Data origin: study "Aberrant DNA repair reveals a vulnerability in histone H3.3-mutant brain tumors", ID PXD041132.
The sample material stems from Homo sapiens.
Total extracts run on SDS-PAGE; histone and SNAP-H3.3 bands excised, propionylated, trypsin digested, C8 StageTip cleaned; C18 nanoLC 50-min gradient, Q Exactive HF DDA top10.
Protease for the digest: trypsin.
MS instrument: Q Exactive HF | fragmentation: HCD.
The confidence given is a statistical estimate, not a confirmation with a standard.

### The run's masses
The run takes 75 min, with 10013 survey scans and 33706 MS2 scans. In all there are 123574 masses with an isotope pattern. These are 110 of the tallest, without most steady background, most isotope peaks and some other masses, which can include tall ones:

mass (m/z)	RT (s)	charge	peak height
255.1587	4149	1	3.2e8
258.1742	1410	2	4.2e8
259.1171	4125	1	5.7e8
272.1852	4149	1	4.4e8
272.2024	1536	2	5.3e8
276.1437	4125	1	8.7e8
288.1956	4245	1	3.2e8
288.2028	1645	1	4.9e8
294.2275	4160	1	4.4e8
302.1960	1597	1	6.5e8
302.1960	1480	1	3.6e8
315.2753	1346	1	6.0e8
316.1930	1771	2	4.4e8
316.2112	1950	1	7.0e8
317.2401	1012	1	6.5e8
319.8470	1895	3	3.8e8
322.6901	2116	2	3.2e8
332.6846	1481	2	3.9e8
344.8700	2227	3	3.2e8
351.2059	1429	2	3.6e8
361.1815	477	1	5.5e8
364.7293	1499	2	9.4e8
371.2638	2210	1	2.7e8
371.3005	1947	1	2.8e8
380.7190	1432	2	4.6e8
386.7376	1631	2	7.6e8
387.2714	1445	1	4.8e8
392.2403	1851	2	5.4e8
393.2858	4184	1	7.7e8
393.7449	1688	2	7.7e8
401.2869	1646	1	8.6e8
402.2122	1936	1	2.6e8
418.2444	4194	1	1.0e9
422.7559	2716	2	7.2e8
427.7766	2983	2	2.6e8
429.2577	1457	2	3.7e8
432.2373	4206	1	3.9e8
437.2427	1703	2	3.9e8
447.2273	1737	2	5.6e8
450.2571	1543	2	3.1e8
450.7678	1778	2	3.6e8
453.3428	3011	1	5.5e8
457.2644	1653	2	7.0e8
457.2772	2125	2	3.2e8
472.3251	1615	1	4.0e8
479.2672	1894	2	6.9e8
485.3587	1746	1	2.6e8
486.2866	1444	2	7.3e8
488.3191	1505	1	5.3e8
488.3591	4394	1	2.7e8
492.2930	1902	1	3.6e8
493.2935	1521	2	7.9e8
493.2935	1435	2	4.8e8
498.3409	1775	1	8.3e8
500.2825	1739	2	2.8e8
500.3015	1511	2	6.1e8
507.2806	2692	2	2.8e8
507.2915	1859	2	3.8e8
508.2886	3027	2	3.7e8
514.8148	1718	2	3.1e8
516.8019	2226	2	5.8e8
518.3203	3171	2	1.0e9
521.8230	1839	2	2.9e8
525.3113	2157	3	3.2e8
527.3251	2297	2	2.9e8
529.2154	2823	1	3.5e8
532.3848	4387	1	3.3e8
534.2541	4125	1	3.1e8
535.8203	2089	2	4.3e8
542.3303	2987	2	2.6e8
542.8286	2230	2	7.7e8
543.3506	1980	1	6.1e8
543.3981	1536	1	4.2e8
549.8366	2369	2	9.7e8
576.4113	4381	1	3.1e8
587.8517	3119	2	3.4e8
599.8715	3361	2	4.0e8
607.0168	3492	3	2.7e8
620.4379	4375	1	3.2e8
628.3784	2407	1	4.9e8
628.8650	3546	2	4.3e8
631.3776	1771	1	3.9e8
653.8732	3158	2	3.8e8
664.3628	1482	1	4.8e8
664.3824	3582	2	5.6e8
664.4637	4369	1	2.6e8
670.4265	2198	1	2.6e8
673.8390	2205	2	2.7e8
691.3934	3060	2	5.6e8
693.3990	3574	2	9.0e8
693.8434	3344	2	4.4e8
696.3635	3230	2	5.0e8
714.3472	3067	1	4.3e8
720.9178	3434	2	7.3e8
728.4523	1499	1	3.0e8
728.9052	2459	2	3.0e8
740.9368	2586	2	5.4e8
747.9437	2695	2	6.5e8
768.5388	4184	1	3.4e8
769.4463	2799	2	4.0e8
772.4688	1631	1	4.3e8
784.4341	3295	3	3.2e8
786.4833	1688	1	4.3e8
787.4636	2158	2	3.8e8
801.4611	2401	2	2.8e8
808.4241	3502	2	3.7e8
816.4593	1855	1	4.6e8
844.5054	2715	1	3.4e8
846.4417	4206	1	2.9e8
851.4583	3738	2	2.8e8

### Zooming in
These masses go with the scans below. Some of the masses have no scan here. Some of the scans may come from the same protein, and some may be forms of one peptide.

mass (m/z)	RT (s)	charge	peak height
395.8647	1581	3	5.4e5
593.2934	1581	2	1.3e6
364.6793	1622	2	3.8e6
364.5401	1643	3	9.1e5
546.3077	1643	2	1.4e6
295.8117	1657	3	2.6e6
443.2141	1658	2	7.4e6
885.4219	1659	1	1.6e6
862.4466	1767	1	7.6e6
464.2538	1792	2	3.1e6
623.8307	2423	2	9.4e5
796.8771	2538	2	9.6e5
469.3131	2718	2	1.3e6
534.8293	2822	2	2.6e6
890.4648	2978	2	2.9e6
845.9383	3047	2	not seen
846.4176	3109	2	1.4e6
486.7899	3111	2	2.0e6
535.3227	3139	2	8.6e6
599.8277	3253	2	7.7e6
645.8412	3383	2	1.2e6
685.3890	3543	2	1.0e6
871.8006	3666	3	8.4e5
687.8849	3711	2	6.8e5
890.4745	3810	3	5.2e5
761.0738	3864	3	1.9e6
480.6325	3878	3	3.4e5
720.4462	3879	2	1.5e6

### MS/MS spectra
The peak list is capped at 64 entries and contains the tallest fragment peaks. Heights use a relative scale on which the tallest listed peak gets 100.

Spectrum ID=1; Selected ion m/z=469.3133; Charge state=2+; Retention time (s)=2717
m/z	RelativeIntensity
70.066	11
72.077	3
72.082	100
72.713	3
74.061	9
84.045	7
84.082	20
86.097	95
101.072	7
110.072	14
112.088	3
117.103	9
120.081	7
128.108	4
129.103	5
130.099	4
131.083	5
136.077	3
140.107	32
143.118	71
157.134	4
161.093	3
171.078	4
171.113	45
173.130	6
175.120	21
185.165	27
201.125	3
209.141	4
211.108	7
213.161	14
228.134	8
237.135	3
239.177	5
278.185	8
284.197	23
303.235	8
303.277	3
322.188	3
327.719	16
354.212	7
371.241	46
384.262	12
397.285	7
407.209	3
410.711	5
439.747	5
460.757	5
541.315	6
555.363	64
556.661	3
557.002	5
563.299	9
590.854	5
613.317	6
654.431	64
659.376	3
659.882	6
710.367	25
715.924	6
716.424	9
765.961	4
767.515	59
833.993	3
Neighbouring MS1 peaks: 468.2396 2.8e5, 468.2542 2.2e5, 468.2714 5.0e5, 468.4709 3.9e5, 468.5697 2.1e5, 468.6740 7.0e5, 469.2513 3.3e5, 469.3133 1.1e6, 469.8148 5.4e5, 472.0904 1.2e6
Possible peptides:
1. AVIVK[Propionyl]PVR (prob. 0.90)
Fragment annotation: 70.07 is Imm-P; 72.08 is Imm-V; 86.10 is Imm-L/I; 112.09 is Imm-R-NH3; 143.12 is a2; 171.11 is b2; 175.12 is y1; 185.17 is int(VI-CO); 213.16 is int(VI); 278.19 is y4^2+; 284.20 is b3; 327.72 is y5^2+; 354.21 is y3-NH3; 371.24 is y3; 384.26 is y6^2+; 397.29 is int(IVK[Propionyl]); 555.36 is y4; 654.43 is y5; 767.52 is y6

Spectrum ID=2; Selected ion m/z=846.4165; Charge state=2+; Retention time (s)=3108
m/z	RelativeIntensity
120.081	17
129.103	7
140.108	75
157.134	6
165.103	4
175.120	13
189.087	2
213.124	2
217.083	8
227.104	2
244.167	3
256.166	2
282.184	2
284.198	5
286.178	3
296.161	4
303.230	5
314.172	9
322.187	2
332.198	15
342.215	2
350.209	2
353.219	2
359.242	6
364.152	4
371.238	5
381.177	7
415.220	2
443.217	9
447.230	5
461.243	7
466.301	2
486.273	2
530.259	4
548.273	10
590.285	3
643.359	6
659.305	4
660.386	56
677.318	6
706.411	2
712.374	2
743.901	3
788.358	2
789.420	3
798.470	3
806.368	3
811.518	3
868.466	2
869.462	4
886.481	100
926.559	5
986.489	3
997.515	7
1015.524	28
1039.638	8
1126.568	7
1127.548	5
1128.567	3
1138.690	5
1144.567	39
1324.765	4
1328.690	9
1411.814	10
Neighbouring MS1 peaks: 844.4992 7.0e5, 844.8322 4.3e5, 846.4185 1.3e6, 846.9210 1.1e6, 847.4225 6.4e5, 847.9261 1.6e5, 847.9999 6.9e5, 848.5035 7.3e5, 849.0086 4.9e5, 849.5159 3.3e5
Possible peptides: unknown

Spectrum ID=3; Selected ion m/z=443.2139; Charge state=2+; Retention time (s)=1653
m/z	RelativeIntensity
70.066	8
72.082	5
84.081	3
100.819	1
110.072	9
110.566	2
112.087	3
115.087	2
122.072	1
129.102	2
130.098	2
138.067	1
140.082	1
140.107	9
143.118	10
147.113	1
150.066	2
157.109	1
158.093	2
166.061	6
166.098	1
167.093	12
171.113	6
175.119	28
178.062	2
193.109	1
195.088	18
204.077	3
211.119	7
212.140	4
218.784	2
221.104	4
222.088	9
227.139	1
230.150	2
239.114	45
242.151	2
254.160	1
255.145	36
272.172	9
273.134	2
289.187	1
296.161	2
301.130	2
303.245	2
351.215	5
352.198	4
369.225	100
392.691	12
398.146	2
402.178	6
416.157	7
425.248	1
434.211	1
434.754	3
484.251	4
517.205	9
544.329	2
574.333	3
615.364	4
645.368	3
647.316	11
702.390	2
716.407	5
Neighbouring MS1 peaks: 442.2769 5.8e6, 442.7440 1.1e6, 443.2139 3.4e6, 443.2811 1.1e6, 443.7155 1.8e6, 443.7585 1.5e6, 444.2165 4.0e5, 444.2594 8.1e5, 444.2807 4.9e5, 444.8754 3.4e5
Possible peptides:
1. THYDPPR (prob. 0.99)
Fragment annotation: 70.07 is Imm-P; 110.07 is Imm-H; 112.09 is Imm-R-NH3; 157.11 is y1-H2O; 158.09 is y1-NH3; 175.12 is y1; 211.12 is a2; 221.10 is b2-H2O; 239.11 is b2; 254.16 is y2-H2O; 255.15 is y2-NH3; 272.17 is y2; 273.13 is int(HY-CO); 301.13 is int(HY); 351.22 is y3-H2O; 352.20 is y3-NH3; 369.23 is y3; 392.69 is y6^2+; 402.18 is b3; 416.16 is int(HYD); 434.21 is prec-H2O^2+; 484.25 is y4; 517.21 is b4; 647.32 is y5

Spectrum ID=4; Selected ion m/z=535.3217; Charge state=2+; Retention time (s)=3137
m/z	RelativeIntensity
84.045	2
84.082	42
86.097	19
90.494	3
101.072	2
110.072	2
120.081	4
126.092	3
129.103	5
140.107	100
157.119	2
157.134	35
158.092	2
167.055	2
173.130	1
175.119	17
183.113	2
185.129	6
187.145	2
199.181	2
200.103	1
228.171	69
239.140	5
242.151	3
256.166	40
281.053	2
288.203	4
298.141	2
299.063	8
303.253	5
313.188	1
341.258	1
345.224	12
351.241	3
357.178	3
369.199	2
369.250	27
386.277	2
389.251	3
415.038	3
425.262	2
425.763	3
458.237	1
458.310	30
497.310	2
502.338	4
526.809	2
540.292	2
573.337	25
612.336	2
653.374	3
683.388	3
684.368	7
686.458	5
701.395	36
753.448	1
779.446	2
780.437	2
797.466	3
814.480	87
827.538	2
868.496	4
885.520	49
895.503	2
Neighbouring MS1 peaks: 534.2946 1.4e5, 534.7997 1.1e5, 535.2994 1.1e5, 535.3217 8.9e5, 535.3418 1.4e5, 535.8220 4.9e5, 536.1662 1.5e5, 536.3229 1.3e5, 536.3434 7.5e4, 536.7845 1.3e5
Possible peptides:
1. K[Propionyl]ALQDLGLR (prob. 0.85)
Fragment annotation: 84.05 is Imm-Q-NH3; 86.10 is Imm-L/I; 101.07 is Imm-Q; 157.13 is a1; 158.09 is y1-NH3; 175.12 is y1; 185.13 is int(AL); 228.17 is a2; 239.14 is b2-NH3; 242.15 is int(LQ); 256.17 is b2; 288.20 is y2; 313.19 is int(ALQ); 341.26 is a3; 345.22 is y3; 351.24 is b3-H2O; 357.18 is int(LQD); 369.25 is b3; 458.31 is y4; 497.31 is b4; 526.81 is prec-NH3^2+; 573.34 is y5; 612.34 is b5; 683.39 is y6-H2O; 684.37 is y6-NH3; 701.40 is y6; 814.48 is y7; 868.50 is y8-NH3; 885.52 is y8

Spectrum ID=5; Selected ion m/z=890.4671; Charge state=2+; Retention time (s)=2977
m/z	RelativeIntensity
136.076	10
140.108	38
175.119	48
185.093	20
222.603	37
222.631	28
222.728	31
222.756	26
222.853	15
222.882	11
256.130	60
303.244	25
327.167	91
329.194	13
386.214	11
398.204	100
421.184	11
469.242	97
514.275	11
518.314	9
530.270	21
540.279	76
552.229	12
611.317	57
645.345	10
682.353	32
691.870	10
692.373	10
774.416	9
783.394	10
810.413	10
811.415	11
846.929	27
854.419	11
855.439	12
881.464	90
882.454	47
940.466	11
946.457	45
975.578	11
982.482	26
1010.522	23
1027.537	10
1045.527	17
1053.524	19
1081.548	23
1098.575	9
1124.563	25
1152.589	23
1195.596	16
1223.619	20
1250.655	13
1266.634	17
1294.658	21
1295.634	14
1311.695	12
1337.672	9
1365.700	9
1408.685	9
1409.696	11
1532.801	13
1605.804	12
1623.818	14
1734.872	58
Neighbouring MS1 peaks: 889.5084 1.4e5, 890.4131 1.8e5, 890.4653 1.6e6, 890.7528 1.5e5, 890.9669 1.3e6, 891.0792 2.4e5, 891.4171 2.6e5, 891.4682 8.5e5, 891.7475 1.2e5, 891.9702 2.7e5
Possible peptides:
1. IRNGRGAAGGAEQPGPGGR at M+2 (prob. 0.80)
Fragment annotation: 175.12 is y1; 386.21 is y4; 540.28 is y6; 611.32 is b13-NH3^2+; 982.48 is y11; 1053.52 is y12; 1124.56 is y13; 1337.67 is y15

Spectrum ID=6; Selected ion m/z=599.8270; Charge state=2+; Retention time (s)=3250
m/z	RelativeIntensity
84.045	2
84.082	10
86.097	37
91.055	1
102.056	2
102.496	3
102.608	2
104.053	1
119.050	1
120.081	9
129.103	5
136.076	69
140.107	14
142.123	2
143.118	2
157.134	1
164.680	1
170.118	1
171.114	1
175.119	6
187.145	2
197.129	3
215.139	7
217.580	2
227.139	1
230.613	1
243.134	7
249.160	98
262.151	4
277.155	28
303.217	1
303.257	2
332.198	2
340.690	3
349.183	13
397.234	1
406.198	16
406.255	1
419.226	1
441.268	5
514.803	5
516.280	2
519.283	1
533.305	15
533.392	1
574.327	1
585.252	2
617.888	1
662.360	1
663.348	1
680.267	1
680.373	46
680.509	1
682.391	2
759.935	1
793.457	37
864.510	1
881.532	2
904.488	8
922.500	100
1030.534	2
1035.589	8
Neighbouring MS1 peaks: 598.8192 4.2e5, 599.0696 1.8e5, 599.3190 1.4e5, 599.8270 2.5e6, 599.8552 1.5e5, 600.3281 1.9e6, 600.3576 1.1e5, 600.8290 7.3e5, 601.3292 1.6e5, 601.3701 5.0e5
Possible peptides:
1. YIEIFK[Propionyl]SSR (prob. 0.90)
Fragment annotation: 84.05 is Imm-E-H2O; 86.10 is Imm-L/I; 102.06 is Imm-E; 120.08 is Imm-F; 136.08 is Imm-Y; 175.12 is y1; 215.14 is int(IE-CO); 243.13 is int(IE); 249.16 is a2; 262.15 is y2; 277.16 is b2; 332.20 is int(FK[Propionyl]); 340.69 is y5^2+; 349.18 is y3; 397.23 is y6^2+; 406.20 is b3; 419.23 is int(FK[Propionyl]S); 516.28 is y4-NH3; 519.28 is b4; 533.31 is y4; 574.33 is int(EIFK[Propionyl]); 662.36 is y5-H2O; 663.35 is y5-NH3; 680.37 is y5; 793.46 is y6; 904.49 is y7-H2O; 922.50 is y7; 1035.59 is y8

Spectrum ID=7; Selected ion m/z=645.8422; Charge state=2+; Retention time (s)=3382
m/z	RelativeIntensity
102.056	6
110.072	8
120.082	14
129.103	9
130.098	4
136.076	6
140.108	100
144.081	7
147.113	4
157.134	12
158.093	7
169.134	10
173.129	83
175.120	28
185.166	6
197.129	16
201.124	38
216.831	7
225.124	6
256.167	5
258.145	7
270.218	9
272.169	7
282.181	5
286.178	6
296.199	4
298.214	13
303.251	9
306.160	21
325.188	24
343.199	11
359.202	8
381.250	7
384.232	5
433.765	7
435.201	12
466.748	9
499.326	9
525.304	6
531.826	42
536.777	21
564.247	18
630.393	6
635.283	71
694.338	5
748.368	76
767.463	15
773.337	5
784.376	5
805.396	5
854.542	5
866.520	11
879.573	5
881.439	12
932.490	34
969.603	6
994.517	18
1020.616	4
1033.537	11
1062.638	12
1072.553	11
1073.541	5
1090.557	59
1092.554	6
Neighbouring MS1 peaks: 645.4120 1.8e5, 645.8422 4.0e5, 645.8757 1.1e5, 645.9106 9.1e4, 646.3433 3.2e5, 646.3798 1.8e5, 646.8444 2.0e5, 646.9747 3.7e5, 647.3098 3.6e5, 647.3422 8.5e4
Possible peptides:
1. SLGTK[Propionyl]LAEEMR (prob. 0.90)
Fragment annotation: 102.06 is Imm-E; 158.09 is y1-NH3; 173.13 is a2; 175.12 is y1; 201.12 is b2; 258.15 is b3; 270.22 is int(K[Propionyl]L-CO); 286.18 is int(TK[Propionyl]); 298.21 is int(K[Propionyl]L); 306.16 is y2; 325.19 is int(GTK[Propionyl]-H2O); 343.20 is int(GTK[Propionyl]); 435.20 is y3; 466.75 is y7^2+; 525.30 is b5-H2O; 536.78 is y9-H2O^2+; 564.25 is y4; 635.28 is y5; 748.37 is y6; 932.49 is y7; 1033.54 is y8; 1072.55 is y9-H2O; 1073.54 is y9-NH3; 1090.56 is y9

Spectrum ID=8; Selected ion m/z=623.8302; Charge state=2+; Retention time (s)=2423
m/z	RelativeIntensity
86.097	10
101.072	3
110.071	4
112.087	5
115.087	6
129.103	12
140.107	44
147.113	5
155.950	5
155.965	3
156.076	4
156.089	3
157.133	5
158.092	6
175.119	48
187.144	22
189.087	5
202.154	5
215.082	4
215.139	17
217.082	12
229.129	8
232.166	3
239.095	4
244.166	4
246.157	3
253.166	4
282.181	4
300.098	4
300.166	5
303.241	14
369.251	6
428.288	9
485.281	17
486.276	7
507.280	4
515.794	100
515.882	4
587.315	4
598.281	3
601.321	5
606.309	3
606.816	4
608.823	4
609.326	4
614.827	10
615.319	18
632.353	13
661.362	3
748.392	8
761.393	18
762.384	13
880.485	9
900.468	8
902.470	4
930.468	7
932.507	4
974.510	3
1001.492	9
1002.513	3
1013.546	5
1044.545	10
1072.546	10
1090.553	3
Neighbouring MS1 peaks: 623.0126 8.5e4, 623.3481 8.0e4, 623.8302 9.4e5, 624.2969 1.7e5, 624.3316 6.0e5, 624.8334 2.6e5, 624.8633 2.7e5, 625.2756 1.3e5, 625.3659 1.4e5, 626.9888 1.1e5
Possible peptides:
1. SELREFPAAAR (prob. 0.99)
Fragment annotation: 86.10 is Imm-L/I; 112.09 is Imm-R-NH3; 158.09 is y1-NH3; 175.12 is y1; 189.09 is a2; 217.08 is b2; 229.13 is y2-NH3; 246.16 is y2; 300.17 is y3-NH3; 485.28 is y5; 507.28 is y9-NH3^2+; 515.79 is y9^2+; 587.32 is a5; 598.28 is b5-NH3; 614.83 is prec-H2O^2+; 615.32 is b5; 632.35 is y6; 761.39 is y7; 762.38 is b6; 900.47 is y8-NH3; 902.47 is a8; 930.47 is b8; 1013.55 is y9-NH3; 1044.55 is a10; 1072.55 is b10

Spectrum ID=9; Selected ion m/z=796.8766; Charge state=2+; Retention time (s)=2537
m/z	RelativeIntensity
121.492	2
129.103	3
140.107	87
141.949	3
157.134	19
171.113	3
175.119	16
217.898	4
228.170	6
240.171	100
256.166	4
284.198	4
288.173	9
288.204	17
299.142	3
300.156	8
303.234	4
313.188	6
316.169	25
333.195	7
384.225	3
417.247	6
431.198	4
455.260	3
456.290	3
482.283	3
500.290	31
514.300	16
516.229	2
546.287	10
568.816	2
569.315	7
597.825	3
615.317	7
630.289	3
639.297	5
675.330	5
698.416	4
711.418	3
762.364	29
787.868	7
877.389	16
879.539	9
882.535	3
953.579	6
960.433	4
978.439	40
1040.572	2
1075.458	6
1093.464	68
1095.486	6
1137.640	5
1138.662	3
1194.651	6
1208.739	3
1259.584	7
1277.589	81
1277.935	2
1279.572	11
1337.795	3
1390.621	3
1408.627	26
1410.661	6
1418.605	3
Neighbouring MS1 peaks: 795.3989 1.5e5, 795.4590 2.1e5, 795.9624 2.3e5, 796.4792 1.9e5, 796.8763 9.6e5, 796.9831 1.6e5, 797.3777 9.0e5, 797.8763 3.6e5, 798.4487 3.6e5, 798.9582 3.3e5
Possible peptides:
1. K[Propionyl]MK[Propionyl]DTDSEEEIR (prob. 0.90)
Fragment annotation: 157.13 is a1; 175.12 is y1; 288.17 is a2; 288.20 is y2; 299.14 is b2-NH3; 300.16 is int(K[Propionyl]D); 316.17 is b2; 417.25 is y3; 431.20 is int(MK[Propionyl]D); 482.28 is b3-H2O; 500.29 is b3; 516.23 is int(K[Propionyl]DTD); 546.29 is y4; 615.32 is b4; 630.29 is y10-H2O^2+; 639.30 is y10^2+; 675.33 is y5; 762.36 is y6; 787.87 is prec-H2O^2+; 877.39 is y7; 960.43 is y8-H2O; 978.44 is y8; 1075.46 is y9-H2O; 1093.46 is y9; 1259.58 is y10-H2O; 1277.59 is y10; 1390.62 is y11-H2O; 1408.63 is y11

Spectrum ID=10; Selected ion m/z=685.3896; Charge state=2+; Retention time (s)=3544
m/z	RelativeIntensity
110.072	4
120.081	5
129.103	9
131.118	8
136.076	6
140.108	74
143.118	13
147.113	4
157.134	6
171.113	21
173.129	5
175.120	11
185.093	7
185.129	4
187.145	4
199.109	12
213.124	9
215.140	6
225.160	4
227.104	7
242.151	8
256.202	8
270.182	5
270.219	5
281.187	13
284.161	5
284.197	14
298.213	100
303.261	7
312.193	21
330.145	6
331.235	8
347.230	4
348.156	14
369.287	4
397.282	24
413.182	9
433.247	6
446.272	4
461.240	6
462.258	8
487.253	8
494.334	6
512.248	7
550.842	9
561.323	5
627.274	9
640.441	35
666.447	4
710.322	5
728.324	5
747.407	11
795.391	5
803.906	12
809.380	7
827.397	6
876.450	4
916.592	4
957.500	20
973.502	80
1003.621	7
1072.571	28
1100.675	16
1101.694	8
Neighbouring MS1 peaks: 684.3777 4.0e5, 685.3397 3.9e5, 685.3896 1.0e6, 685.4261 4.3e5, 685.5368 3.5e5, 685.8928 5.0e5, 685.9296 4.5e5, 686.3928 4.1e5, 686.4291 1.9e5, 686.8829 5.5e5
Possible peptides:
1. LK[Propionyl]VPEWVDTVK (prob. 0.90)
Fragment annotation: 129.10 is y1-H2O; 147.11 is y1; 199.11 is int(PE-CO); 227.10 is int(PE); 256.20 is int(K[Propionyl]V-CO); 270.22 is a2; 281.19 is b2-NH3; 284.20 is int(K[Propionyl]V); 298.21 is b2; 312.19 is b5^2+; 347.23 is y3; 369.29 is a3; 397.28 is b3; 413.18 is int(PEW); 462.26 is y4; 487.25 is y8^2+; 494.33 is b4; 512.25 is int(VPEW); 561.32 is y5; 728.32 is int(PEWVDT); 747.41 is y6; 876.45 is y7; 973.50 is y8; 1072.57 is y9

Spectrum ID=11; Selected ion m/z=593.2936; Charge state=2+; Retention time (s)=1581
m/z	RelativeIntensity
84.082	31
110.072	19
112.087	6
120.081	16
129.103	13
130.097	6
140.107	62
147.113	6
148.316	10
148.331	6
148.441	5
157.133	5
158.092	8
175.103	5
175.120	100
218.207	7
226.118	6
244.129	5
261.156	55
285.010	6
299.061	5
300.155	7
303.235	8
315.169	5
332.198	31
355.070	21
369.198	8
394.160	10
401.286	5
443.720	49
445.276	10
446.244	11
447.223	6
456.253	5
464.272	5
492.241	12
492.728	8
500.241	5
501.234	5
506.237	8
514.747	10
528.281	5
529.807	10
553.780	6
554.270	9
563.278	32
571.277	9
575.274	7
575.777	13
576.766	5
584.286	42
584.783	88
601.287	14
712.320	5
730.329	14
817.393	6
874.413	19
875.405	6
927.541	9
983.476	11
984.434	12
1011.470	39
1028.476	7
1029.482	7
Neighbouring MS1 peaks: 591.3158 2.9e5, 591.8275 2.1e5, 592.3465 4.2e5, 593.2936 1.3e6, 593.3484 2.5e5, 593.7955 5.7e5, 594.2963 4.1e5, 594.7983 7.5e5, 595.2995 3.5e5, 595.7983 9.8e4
Possible peptides:
1. K[Propionyl]DRETMGHR (prob. 0.90)
Fragment annotation: 110.07 is Imm-H; 112.09 is Imm-R-NH3; 157.13 is a1; 158.09 is y1-NH3; 175.12 is y1; 300.16 is b2; 369.20 is y3; 443.72 is y7^2+; 456.25 is b3; 492.73 is y8-NH3^2+; 500.24 is y4; 501.23 is y8^2+; 506.24 is b8^2+; 584.29 is prec-H2O^2+; 584.78 is prec-NH3^2+; 601.29 is y5; 712.32 is y6-H2O; 730.33 is y6; 817.39 is b6; 874.41 is b7; 983.48 is a8; 984.43 is y8-NH3; 1011.47 is b8

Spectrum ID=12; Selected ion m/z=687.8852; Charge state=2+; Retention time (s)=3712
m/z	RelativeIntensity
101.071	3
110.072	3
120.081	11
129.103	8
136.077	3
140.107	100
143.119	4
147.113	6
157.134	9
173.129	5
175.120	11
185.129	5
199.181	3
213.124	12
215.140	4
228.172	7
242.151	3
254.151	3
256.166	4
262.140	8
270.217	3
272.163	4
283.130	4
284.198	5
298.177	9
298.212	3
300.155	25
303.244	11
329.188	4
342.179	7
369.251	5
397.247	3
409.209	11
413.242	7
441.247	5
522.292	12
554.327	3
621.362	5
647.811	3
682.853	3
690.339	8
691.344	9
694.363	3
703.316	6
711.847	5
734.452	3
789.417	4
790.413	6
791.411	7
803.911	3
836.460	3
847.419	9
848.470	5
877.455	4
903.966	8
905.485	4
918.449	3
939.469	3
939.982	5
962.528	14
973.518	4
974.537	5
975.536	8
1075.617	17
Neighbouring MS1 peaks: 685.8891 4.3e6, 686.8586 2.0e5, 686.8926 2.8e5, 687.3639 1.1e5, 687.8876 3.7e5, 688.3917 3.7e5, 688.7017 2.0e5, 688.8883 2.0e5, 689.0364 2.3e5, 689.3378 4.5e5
Possible peptides:
1. DK[Propionyl]LNNLVLFDK (prob. 0.90)
Fragment annotation: 120.08 is Imm-F; 129.10 is y1-H2O; 147.11 is y1; 262.14 is y2; 272.16 is a2; 283.13 is b2-NH3; 300.16 is b2; 342.18 is int(LNN); 409.21 is y3; 413.24 is b3; 441.25 is int(NNLV); 522.29 is y4; 621.36 is y5; 734.45 is y6; 836.46 is b7-NH3; 962.53 is y8; 1075.62 is y9

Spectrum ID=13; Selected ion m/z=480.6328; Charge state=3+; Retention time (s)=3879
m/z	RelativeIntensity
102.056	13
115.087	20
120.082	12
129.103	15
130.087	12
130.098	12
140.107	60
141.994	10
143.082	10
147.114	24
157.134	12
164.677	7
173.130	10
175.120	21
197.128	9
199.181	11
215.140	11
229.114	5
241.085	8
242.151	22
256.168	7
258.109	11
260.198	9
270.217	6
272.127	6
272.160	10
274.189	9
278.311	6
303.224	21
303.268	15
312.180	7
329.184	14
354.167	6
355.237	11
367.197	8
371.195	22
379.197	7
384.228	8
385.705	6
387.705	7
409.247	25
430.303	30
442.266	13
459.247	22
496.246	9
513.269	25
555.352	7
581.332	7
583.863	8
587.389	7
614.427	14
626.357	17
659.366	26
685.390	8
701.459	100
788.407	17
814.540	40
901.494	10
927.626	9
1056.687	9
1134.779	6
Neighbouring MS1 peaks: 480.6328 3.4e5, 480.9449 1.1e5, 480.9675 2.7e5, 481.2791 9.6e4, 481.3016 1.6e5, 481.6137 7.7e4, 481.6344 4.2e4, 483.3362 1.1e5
Possible peptides:
1. AALQELLSK[Propionyl]GLIK (prob. 0.90)
Fragment annotation: 102.06 is Imm-E; 115.09 is a2; 129.10 is y1-H2O; 130.09 is y1-NH3; 143.08 is b2; 147.11 is y1; 256.17 is b3; 260.20 is y2; 329.18 is int(SK[Propionyl]G); 355.24 is int(K[Propionyl]GL); 367.20 is b4-NH3; 371.20 is int(LQE); 384.23 is b4; 430.30 is y4; 442.27 is int(LSK[Propionyl]G); 496.25 is b5-NH3; 513.27 is b5; 583.86 is y10-H2O^2+; 614.43 is y5; 626.36 is b6; 701.46 is y6; 814.54 is y7; 927.63 is y8; 1056.69 is y9

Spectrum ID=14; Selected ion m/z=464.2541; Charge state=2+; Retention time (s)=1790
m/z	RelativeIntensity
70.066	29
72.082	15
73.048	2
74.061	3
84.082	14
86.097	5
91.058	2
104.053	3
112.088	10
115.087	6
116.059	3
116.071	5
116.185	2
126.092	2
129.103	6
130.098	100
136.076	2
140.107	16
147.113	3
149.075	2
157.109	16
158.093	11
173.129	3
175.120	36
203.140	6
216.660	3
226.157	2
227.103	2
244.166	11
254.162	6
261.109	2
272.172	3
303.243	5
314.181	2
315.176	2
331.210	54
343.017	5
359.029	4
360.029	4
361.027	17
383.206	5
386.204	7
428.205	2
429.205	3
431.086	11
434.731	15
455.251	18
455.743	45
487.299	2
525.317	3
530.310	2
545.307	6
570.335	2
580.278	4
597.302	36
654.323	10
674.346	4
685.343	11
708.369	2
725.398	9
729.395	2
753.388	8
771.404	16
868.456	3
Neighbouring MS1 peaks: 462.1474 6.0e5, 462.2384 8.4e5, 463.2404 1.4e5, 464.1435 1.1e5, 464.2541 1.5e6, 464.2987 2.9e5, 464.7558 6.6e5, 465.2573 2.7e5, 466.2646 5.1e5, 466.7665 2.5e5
Possible peptides:
1. RPEVDGVR (prob. 0.99)
Fragment annotation: 70.07 is Imm-P; 72.08 is Imm-V; 112.09 is Imm-R-NH3; 157.11 is y1-H2O; 158.09 is y1-NH3; 175.12 is y1; 227.10 is int(PE); 254.16 is b2; 314.18 is y3-NH3; 331.21 is y3; 383.21 is b3; 386.20 is y7^2+; 455.25 is prec-H2O^2+; 455.74 is prec-NH3^2+; 545.31 is y5; 580.28 is b5-NH3; 597.30 is b5; 654.32 is b6; 674.35 is y6; 725.40 is a7; 753.39 is b7; 771.40 is y7

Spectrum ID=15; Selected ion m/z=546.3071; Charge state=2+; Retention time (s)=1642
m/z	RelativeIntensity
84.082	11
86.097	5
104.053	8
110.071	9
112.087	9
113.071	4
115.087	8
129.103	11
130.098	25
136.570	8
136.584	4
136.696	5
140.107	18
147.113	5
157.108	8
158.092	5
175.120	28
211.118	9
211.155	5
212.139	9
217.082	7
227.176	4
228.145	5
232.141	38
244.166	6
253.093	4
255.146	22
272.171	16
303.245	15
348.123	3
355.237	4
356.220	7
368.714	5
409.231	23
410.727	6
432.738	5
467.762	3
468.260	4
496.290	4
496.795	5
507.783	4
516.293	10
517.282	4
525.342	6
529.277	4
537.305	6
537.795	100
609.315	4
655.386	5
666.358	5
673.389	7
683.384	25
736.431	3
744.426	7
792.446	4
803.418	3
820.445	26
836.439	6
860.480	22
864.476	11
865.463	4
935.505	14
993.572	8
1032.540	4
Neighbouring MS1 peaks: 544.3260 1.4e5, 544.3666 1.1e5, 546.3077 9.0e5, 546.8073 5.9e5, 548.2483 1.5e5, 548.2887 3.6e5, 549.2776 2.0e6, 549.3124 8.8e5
Possible peptides:
1. RVQVAEHPR (prob. 0.99)
Fragment annotation: 110.07 is Imm-H; 112.09 is Imm-R-NH3; 157.11 is y1-H2O; 158.09 is y1-NH3; 175.12 is y1; 255.15 is y2-NH3; 272.17 is y2; 409.23 is y3; 410.73 is b7^2+; 468.26 is y8^2+; 537.31 is prec-H2O^2+; 537.80 is prec-NH3^2+; 609.32 is y5; 655.39 is a6; 666.36 is b6-NH3; 683.38 is b6; 792.45 is a7; 803.42 is b7-NH3; 820.45 is b7; 836.44 is y7; 935.51 is y8

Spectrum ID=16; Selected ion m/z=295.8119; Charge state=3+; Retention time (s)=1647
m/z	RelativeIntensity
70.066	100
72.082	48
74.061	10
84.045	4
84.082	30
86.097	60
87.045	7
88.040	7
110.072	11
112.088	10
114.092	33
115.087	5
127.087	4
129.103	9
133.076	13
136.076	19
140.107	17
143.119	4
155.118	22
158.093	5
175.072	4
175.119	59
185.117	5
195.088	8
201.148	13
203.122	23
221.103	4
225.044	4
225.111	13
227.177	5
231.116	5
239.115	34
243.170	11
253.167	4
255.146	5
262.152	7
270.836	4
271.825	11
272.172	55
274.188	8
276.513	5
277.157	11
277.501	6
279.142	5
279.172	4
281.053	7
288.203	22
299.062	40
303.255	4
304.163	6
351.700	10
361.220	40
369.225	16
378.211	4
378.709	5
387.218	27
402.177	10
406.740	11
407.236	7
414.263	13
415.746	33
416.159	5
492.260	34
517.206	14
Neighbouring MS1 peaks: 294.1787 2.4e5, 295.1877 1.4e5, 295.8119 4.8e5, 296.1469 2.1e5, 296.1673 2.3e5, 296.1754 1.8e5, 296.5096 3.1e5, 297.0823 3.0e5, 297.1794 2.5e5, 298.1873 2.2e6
Same neutral mass as scan 3, at another charge and at about the same time. Recurring here: scan 3's b2, b3, b4, y1, y2 and y3.
Possible peptides:
1. THYDPPR (prob. 0.95)
Fragment annotation: 70.07 is Imm-P; 74.06 is a1; 88.04 is Imm-D; 110.07 is Imm-H; 112.09 is Imm-R-NH3; 136.08 is Imm-Y; 158.09 is y1-NH3; 175.12 is y1; 185.12 is y3^2+; 221.10 is b2-H2O; 239.12 is b2; 255.15 is y2-NH3; 272.17 is y2; 369.23 is y3; 402.18 is b3; 416.16 is int(HYD); 517.21 is b4

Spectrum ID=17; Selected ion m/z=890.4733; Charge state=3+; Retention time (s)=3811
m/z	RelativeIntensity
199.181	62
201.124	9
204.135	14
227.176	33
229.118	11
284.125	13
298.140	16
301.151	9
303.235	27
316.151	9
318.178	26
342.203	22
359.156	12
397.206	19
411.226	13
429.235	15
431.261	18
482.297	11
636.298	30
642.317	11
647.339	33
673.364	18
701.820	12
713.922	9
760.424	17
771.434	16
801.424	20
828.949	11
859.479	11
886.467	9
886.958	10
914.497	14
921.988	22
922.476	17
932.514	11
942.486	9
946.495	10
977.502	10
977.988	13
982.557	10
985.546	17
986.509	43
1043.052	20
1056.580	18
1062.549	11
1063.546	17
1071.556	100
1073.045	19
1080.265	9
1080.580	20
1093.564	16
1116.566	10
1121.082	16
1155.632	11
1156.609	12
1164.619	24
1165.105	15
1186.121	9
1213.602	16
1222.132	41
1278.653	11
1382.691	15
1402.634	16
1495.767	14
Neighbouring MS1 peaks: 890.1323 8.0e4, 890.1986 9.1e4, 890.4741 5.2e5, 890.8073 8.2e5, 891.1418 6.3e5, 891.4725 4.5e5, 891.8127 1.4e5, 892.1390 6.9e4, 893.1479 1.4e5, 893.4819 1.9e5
Possible peptides:
1. ILDSVGIEADDDRLNK[Propionyl]VISELNGK (prob. 0.75)
Fragment annotation: 199.18 is a2; 201.12 is int(IS); 204.14 is y2; 227.18 is b2; 229.12 is int(LD); 298.14 is int(LDS-H2O); 301.15 is y3-NH3; 316.15 is int(LDS); 318.18 is y3; 342.20 is b3; 359.16 is int(DSVG); 411.23 is b4-H2O; 429.24 is b4; 431.26 is y4; 647.34 is y6; 713.92 is y12^2+; 760.42 is y7; 771.43 is y13^2+; 828.95 is y14^2+; 859.48 is y8; 886.47 is y15^2+; 921.99 is y16^2+; 946.50 is b17-H2O^2+; 977.50 is y17-H2O^2+; 977.99 is y17-NH3^2+; 986.51 is y17^2+; 1043.05 is y18^2+; 1062.55 is y19-H2O^2+; 1071.56 is y19^2+; 1121.08 is y20^2+; 1164.62 is y21^2+; 1213.60 is y22-NH3^2+; 1222.13 is y22^2+; 1278.65 is y23^2+

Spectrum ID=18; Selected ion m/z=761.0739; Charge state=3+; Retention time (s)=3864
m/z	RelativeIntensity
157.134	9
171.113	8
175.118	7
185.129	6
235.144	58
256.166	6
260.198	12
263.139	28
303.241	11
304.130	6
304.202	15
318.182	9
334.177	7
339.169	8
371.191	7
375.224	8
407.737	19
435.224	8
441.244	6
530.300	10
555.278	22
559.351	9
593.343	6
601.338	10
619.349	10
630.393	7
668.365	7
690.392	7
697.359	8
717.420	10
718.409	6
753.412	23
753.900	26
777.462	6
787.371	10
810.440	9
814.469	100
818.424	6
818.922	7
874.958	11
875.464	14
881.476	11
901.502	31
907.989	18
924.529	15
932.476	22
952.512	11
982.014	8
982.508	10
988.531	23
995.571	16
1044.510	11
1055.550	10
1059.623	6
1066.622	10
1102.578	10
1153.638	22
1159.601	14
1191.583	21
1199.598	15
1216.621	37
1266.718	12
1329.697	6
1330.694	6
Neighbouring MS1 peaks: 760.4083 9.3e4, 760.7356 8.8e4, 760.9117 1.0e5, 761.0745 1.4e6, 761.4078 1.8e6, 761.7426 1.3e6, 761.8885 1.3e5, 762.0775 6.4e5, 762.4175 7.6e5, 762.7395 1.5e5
Possible peptides:
1. YVASYLLAALGGNSSPSAK[Propionyl]DIK (prob. 0.90)
Fragment annotation: 157.13 is int(LA-CO); 171.11 is int(VA); 185.13 is int(LA); 235.14 is a2; 256.17 is int(AK[Propionyl]); 260.20 is y2; 263.14 is b2; 334.18 is b3; 371.19 is int(AK[Propionyl]D); 375.22 is y3; 407.74 is y7^2+; 435.22 is int(ASYL); 555.28 is int(PSAK[Propionyl]D); 559.35 is y4; 630.39 is y5; 668.37 is int(PSAK[Propionyl]DI); 697.36 is b6; 717.42 is y6; 810.44 is b7; 814.47 is y7; 881.48 is b8; 901.50 is y8; 952.51 is b9; 988.53 is y9; 1102.58 is y10; 1159.60 is y11; 1199.60 is y12-NH3; 1216.62 is y12; 1329.70 is y13; 1330.69 is y13 M+1

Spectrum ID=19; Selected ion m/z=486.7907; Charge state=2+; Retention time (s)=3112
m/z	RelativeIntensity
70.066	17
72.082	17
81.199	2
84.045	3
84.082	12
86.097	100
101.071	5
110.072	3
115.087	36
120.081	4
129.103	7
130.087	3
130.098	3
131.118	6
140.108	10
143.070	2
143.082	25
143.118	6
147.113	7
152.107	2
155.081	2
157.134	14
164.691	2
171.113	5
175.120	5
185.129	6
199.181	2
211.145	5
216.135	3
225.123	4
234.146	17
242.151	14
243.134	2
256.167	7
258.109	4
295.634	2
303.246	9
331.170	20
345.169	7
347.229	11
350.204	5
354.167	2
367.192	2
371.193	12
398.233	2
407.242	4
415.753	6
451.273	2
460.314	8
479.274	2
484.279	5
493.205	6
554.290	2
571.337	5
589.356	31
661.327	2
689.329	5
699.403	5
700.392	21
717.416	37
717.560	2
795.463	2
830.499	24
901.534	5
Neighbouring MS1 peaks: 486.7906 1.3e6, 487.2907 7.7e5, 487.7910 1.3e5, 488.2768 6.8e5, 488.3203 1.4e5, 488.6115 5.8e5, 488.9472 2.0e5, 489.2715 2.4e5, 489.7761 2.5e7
Compared with scan 13, the neutral mass is about 467.31 Da lighter. The peaks in common include scan 13's b2, b3 and y1. Shifted by that mass: that scan's y6 to 234.15 (y2 here), y7 to 347.23 (y3 here), y8 to 460.31 (y4 here).
Possible peptides:
1. AALQELLSK (prob. 0.99)
Fragment annotation: 84.05 is Imm-E-H2O; 84.08 is Imm-K-NH3; 86.10 is Imm-L/I; 101.07 is Imm-Q; 115.09 is a2; 129.10 is y1-H2O; 130.09 is y1-NH3; 143.08 is b2; 147.11 is y1; 157.13 is int(AL-CO); 185.13 is int(AL); 216.14 is y2-H2O; 225.12 is int(EL-H2O); 234.15 is y2; 242.15 is int(LQ); 243.13 is int(EL); 256.17 is b3; 258.11 is int(QE); 347.23 is y3; 350.20 is y6-H2O^2+; 371.19 is int(LQE); 407.24 is y7-NH3^2+; 415.75 is y7^2+; 451.27 is y8^2+; 460.31 is y4; 484.28 is int(LQEL); 589.36 is y5; 699.40 is y6-H2O; 700.39 is y6-NH3; 717.42 is y6; 830.50 is y7; 901.53 is y8

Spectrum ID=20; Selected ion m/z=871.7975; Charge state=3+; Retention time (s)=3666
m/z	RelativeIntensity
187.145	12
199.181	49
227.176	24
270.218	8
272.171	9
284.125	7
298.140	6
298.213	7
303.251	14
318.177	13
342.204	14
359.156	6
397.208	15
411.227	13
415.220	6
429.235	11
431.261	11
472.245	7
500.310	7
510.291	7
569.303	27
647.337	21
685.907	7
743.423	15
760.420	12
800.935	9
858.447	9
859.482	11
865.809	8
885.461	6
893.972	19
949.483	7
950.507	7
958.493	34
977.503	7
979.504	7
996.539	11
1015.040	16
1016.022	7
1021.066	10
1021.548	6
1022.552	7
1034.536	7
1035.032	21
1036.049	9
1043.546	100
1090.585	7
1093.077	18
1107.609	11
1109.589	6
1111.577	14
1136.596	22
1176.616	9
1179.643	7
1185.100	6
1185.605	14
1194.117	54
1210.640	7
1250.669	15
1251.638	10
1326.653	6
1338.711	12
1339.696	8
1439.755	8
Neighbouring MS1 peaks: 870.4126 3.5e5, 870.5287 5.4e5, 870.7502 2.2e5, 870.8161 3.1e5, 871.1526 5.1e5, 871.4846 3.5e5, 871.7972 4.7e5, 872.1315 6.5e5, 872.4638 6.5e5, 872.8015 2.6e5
Possible peptides:
1. ILDSVGIEADDDRLNKVISELNGK (prob. 0.99)
Fragment annotation: 199.18 is a2; 227.18 is b2; 318.18 is y3; 342.20 is b3; 359.16 is int(DSVG); 411.23 is b4-H2O; 415.22 is int(LDSV); 429.24 is b4; 431.26 is y4; 510.29 is b5-H2O; 647.34 is y6; 685.91 is y12^2+; 743.42 is y13^2+; 760.42 is y7; 800.94 is y14^2+; 858.45 is y15^2+; 859.48 is y8; 885.46 is y16-NH3^2+; 893.97 is y16^2+; 949.48 is y17-H2O^2+; 958.49 is y17^2+; 1015.04 is y18^2+; 1034.54 is y19-H2O^2+; 1035.03 is y19-NH3^2+; 1043.55 is y19^2+; 1093.08 is y20^2+; 1136.60 is y21^2+; 1185.10 is y22-H2O^2+; 1185.61 is y22-NH3^2+; 1194.12 is y22^2+

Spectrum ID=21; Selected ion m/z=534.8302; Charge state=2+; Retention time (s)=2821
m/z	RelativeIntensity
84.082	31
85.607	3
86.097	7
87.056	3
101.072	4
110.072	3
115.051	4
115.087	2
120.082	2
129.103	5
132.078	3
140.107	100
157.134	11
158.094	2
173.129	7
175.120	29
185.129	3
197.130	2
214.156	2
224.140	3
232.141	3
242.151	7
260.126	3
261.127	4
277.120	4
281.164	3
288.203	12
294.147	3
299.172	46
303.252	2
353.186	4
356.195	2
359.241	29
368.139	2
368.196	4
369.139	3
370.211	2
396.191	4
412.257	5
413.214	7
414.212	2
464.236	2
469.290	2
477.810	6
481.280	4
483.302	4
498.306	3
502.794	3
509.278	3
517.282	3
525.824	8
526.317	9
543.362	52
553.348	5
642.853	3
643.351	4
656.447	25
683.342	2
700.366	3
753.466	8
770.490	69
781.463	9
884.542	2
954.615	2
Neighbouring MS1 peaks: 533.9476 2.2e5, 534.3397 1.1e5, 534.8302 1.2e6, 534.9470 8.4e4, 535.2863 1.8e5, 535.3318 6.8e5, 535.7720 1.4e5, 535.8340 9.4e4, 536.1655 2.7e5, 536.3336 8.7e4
Possible peptides:
1. GGK[Propionyl]NIK[Propionyl]ALR (prob. 0.90)
Fragment annotation: 86.10 is Imm-L/I; 87.06 is a2; 115.05 is b2; 157.13 is int(AL-CO); 158.09 is y1-NH3; 175.12 is y1; 185.13 is int(AL); 214.16 is int(GK[Propionyl]-CO); 242.15 is int(GK[Propionyl]); 281.16 is b3-H2O; 288.20 is y2; 299.17 is b3; 356.20 is int(GK[Propionyl]N); 359.24 is y3; 396.19 is b4-NH3; 412.26 is int(K[Propionyl]NI); 413.21 is b4; 477.81 is y7^2+; 509.28 is b5-NH3; 525.82 is prec-H2O^2+; 526.32 is prec-NH3^2+; 543.36 is y4; 656.45 is y5; 753.47 is y6-NH3; 770.49 is y6; 781.46 is b7; 954.62 is y7

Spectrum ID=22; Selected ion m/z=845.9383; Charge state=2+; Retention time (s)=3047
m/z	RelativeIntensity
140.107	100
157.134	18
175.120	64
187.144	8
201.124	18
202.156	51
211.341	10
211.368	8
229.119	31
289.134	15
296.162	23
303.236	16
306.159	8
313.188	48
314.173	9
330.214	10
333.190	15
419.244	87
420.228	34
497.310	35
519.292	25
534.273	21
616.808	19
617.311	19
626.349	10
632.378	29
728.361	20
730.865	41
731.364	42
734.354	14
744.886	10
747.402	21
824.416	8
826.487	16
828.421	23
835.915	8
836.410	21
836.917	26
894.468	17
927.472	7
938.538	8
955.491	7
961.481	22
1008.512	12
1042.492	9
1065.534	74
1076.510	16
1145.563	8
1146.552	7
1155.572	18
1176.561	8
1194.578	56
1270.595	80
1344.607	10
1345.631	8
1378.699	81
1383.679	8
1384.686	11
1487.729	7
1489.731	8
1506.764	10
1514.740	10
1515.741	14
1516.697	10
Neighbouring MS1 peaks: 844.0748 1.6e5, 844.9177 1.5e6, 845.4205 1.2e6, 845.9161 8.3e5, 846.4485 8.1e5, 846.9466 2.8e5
Possible peptides:
1. K[Propionyl]QK[Propionyl]EGNFDIVSGTR (prob. 0.80)
2. [Propionyl]-KQK[Propionyl]EGNFDIVSGTR (prob. 0.05)
Fragment annotation for the leading candidate: 157.13 is a1; 175.12 is y1; 201.12 is int(DI-CO); 229.12 is int(DI); 296.16 is b2-NH3; 313.19 is b2; 314.17 is int(K[Propionyl]E); 333.19 is y3; 420.23 is y4; 497.31 is b3; 519.29 is y5; 626.35 is b4; 632.38 is y6; 744.89 is y13-H2O^2+; 747.40 is y7; 894.47 is y8; 927.47 is b7-NH3; 1008.51 is y9; 1042.49 is b8-NH3; 1065.53 is y10; 1155.57 is b9-NH3; 1176.56 is y11-H2O; 1194.58 is y11; 1378.70 is y12; 1489.73 is y13-NH3; 1506.76 is y13

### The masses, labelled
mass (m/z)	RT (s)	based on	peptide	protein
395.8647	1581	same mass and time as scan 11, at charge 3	K[Propionyl]DRETMGHR	HNRNPH1 (or a close relative)
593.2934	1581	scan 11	K[Propionyl]DRETMGHR	HNRNPH1 (or a close relative)
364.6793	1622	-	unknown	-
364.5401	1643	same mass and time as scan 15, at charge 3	RVQVAEHPR	GALK2
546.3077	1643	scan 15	RVQVAEHPR	GALK2
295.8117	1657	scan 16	THYDPPR	HNRNPH1 (or a close relative)
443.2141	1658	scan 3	THYDPPR	HNRNPH1 (or a close relative)
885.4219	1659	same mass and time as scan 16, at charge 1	THYDPPR	HNRNPH1 (or a close relative)
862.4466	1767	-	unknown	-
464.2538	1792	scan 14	RPEVDGVR	DDAH2
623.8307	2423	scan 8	SELREFPAAAR	JMJD7 (or a close relative)
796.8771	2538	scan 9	K[Propionyl]MK[Propionyl]DTDSEEEIR	CALM1
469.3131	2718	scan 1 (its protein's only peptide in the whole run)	AVIVK[Propionyl]PVR	TFAP4 (rests on one peptide)
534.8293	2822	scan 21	GGK[Propionyl]NIK[Propionyl]ALR	HNRNPK
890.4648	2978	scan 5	IRNGRGAAGGAEQPGPGGR at M+2 (uncertain)	PCYT2, if the peptide is right
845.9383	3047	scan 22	K[Propionyl]QK[Propionyl]EGNFDIVSGTR (site uncertain)	DPM1
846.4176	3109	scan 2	unknown	-
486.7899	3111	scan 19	AALQELLSK	RPS25
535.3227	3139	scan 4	K[Propionyl]ALQDLGLR	DDAH2
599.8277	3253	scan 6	YIEIFK[Propionyl]SSR	HNRNPH1 (or a close relative)
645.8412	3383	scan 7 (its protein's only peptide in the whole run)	SLGTK[Propionyl]LAEEMR	ITGB5 (rests on one peptide)
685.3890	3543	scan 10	LK[Propionyl]VPEWVDTVK	RPS19
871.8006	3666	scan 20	ILDSVGIEADDDRLNKVISELNGK	RPLP2
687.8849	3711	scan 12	DK[Propionyl]LNNLVLFDK	RPS25
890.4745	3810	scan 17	ILDSVGIEADDDRLNK[Propionyl]VISELNGK (uncertain)	RPLP2, if the peptide is right
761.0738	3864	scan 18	YVASYLLAALGGNSSPSAK[Propionyl]DIK	RPLP2
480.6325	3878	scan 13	AALQELLSK[Propionyl]GLIK	RPS25
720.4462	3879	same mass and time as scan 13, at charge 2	AALQELLSK[Propionyl]GLIK	RPS25

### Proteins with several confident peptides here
- Scans 3, 6, 11 and 16: 3 peptides of Heterogeneous nuclear ribonucleoprotein H (HNRNPH1, P31943). These scans cover residues 73-81, 180-188 and 193-199 of its 449 residues. Each could also come from a close relative.
- Scans 4 and 14: 2 peptides of Putative hydrolase DDAH2 (DDAH2, O95865). These scans cover residues 97-113 of its 285 residues.
- Scans 12, 13 and 19: 3 peptides of Small ribosomal subunit protein eS25 (RPS25, P62851). These scans cover residues 42-52 and 86-98 of its 125 residues.
- Scans 18 and 20: 2 peptides of Large ribosomal subunit protein P2 (RPLP2, P05387). These scans cover residues 3-24 and 26-49 of its 115 residues. Scan 17 may belong here too.